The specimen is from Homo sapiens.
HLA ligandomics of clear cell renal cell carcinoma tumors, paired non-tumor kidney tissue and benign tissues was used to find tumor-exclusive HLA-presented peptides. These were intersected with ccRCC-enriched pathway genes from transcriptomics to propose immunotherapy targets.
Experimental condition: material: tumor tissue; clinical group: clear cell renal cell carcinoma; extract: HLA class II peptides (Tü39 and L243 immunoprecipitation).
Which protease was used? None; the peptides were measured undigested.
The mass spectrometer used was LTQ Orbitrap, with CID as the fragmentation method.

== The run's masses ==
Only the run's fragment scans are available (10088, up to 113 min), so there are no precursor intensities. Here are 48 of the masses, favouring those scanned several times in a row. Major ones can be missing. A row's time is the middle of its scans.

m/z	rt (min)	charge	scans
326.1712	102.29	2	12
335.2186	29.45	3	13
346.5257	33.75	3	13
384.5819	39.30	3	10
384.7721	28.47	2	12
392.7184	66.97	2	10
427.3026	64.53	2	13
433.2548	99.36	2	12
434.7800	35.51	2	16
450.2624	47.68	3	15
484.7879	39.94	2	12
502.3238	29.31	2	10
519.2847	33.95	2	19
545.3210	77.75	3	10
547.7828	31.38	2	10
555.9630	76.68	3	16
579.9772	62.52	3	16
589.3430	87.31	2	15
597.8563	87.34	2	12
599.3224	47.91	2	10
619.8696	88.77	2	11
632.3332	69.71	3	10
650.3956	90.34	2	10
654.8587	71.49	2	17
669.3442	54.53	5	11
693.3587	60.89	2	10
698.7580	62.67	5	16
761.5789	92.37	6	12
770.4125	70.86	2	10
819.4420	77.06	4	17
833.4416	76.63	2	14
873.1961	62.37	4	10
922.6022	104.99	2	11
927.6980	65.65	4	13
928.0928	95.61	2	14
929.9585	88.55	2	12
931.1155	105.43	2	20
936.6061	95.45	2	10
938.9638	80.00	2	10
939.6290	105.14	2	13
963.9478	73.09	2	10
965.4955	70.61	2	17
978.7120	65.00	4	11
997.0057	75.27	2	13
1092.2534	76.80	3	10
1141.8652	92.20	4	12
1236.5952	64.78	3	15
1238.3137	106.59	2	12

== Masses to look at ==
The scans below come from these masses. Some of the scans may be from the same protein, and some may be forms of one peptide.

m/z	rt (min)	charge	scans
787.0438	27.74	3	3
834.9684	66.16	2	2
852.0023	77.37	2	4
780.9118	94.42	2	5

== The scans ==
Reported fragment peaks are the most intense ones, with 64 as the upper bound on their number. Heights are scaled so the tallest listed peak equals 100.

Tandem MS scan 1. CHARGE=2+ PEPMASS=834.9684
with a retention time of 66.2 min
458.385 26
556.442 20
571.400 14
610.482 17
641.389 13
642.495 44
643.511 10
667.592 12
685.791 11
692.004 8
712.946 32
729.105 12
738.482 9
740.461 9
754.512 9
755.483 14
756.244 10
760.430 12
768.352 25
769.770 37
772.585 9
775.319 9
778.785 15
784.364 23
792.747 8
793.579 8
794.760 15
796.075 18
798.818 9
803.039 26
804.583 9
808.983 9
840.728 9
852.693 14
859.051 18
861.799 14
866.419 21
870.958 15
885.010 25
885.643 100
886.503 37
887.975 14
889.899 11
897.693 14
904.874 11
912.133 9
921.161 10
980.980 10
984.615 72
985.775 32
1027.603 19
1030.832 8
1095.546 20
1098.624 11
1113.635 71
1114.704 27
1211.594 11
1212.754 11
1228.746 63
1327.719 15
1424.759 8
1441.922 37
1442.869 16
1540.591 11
Candidates, best first:
1) KVNVDEVGGEALGRLL (confidence 90%)
Peak labels:
y5	571.400
y10	984.615
y11	1113.635
y13	1327.719
b12	1211.594
b14	1424.759
b15-H2O++	760.430

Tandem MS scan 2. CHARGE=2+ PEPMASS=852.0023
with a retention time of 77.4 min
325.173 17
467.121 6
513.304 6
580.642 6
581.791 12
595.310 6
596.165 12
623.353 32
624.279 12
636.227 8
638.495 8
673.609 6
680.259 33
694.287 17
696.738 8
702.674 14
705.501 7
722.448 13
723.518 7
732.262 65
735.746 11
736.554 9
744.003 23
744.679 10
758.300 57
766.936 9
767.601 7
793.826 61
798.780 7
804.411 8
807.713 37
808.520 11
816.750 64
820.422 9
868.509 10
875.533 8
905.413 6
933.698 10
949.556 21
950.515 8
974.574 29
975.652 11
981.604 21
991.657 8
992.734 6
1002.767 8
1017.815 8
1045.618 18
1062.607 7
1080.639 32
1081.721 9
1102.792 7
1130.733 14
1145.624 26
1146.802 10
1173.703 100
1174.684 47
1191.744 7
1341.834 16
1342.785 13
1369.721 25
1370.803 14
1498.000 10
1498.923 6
Candidates, best first:
1) [Gln->pyro-Glu]-QELLRVLRAQPVQVA (confidence 90%)
Peak labels:
y5	513.304
y8	868.509
y9	981.604
y10	1080.639
b5	623.353
b6	722.448
b9	1062.607
b8-NH3	974.574
b9-NH3	1045.618
b10-NH3	1173.703

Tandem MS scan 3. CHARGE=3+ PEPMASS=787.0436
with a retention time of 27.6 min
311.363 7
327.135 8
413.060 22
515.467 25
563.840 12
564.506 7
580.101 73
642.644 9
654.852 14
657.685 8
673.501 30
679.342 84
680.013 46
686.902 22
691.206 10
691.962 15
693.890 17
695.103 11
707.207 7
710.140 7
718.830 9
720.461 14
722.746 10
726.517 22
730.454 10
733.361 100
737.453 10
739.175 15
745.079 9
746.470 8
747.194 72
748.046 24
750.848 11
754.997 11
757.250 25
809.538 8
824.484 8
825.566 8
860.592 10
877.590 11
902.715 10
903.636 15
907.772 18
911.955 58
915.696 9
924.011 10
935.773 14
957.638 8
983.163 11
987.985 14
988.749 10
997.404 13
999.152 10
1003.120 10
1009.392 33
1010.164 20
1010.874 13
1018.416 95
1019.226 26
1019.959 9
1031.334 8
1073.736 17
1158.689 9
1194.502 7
Candidates, best first:
1) EEFMLKLMRSLSEEVESSES-[Amidated] (confidence 25%)
2) SASQYGQDTIRGHPGSSRGGRQG (confidence 20%)
Peak labels (best match):
b12++	733.361
b15++	911.955
b17++	1019.959

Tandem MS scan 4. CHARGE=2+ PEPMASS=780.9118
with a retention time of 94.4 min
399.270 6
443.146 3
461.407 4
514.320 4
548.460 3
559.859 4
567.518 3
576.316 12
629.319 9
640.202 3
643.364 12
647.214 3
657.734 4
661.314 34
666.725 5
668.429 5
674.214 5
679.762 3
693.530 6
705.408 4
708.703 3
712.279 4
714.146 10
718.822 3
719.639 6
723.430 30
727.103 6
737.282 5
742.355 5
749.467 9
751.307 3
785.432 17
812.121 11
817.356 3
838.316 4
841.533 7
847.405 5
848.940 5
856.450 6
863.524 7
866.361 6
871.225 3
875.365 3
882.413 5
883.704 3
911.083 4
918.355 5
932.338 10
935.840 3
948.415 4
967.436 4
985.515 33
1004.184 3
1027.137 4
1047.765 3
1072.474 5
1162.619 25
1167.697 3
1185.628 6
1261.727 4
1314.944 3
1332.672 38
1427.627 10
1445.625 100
Candidates, best first:
1) GELVTEGVAESLFLP (confidence 99%)
Peak labels:
y6	705.408
y11	1162.619
y12	1261.727
b6	629.319
b8	785.432
b9	856.450
b10	985.515
b11	1072.474
b12	1185.628
b13	1332.672
b10-H2O	967.436

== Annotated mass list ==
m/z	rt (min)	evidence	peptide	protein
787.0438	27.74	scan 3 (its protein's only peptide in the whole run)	EEFMLKLMRSLSEEVESSES-[Amidated] (only a guess)	AKAP11, if the peptide is right (rests on one peptide)
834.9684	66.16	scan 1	KVNVDEVGGEALGRLL	HBB (or a close relative)
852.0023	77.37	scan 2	[Gln->pyro-Glu]-QELLRVLRAQPVQVA	GSN
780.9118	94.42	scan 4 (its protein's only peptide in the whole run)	GELVTEGVAESLFLP	HLA-DPA1 (rests on one peptide)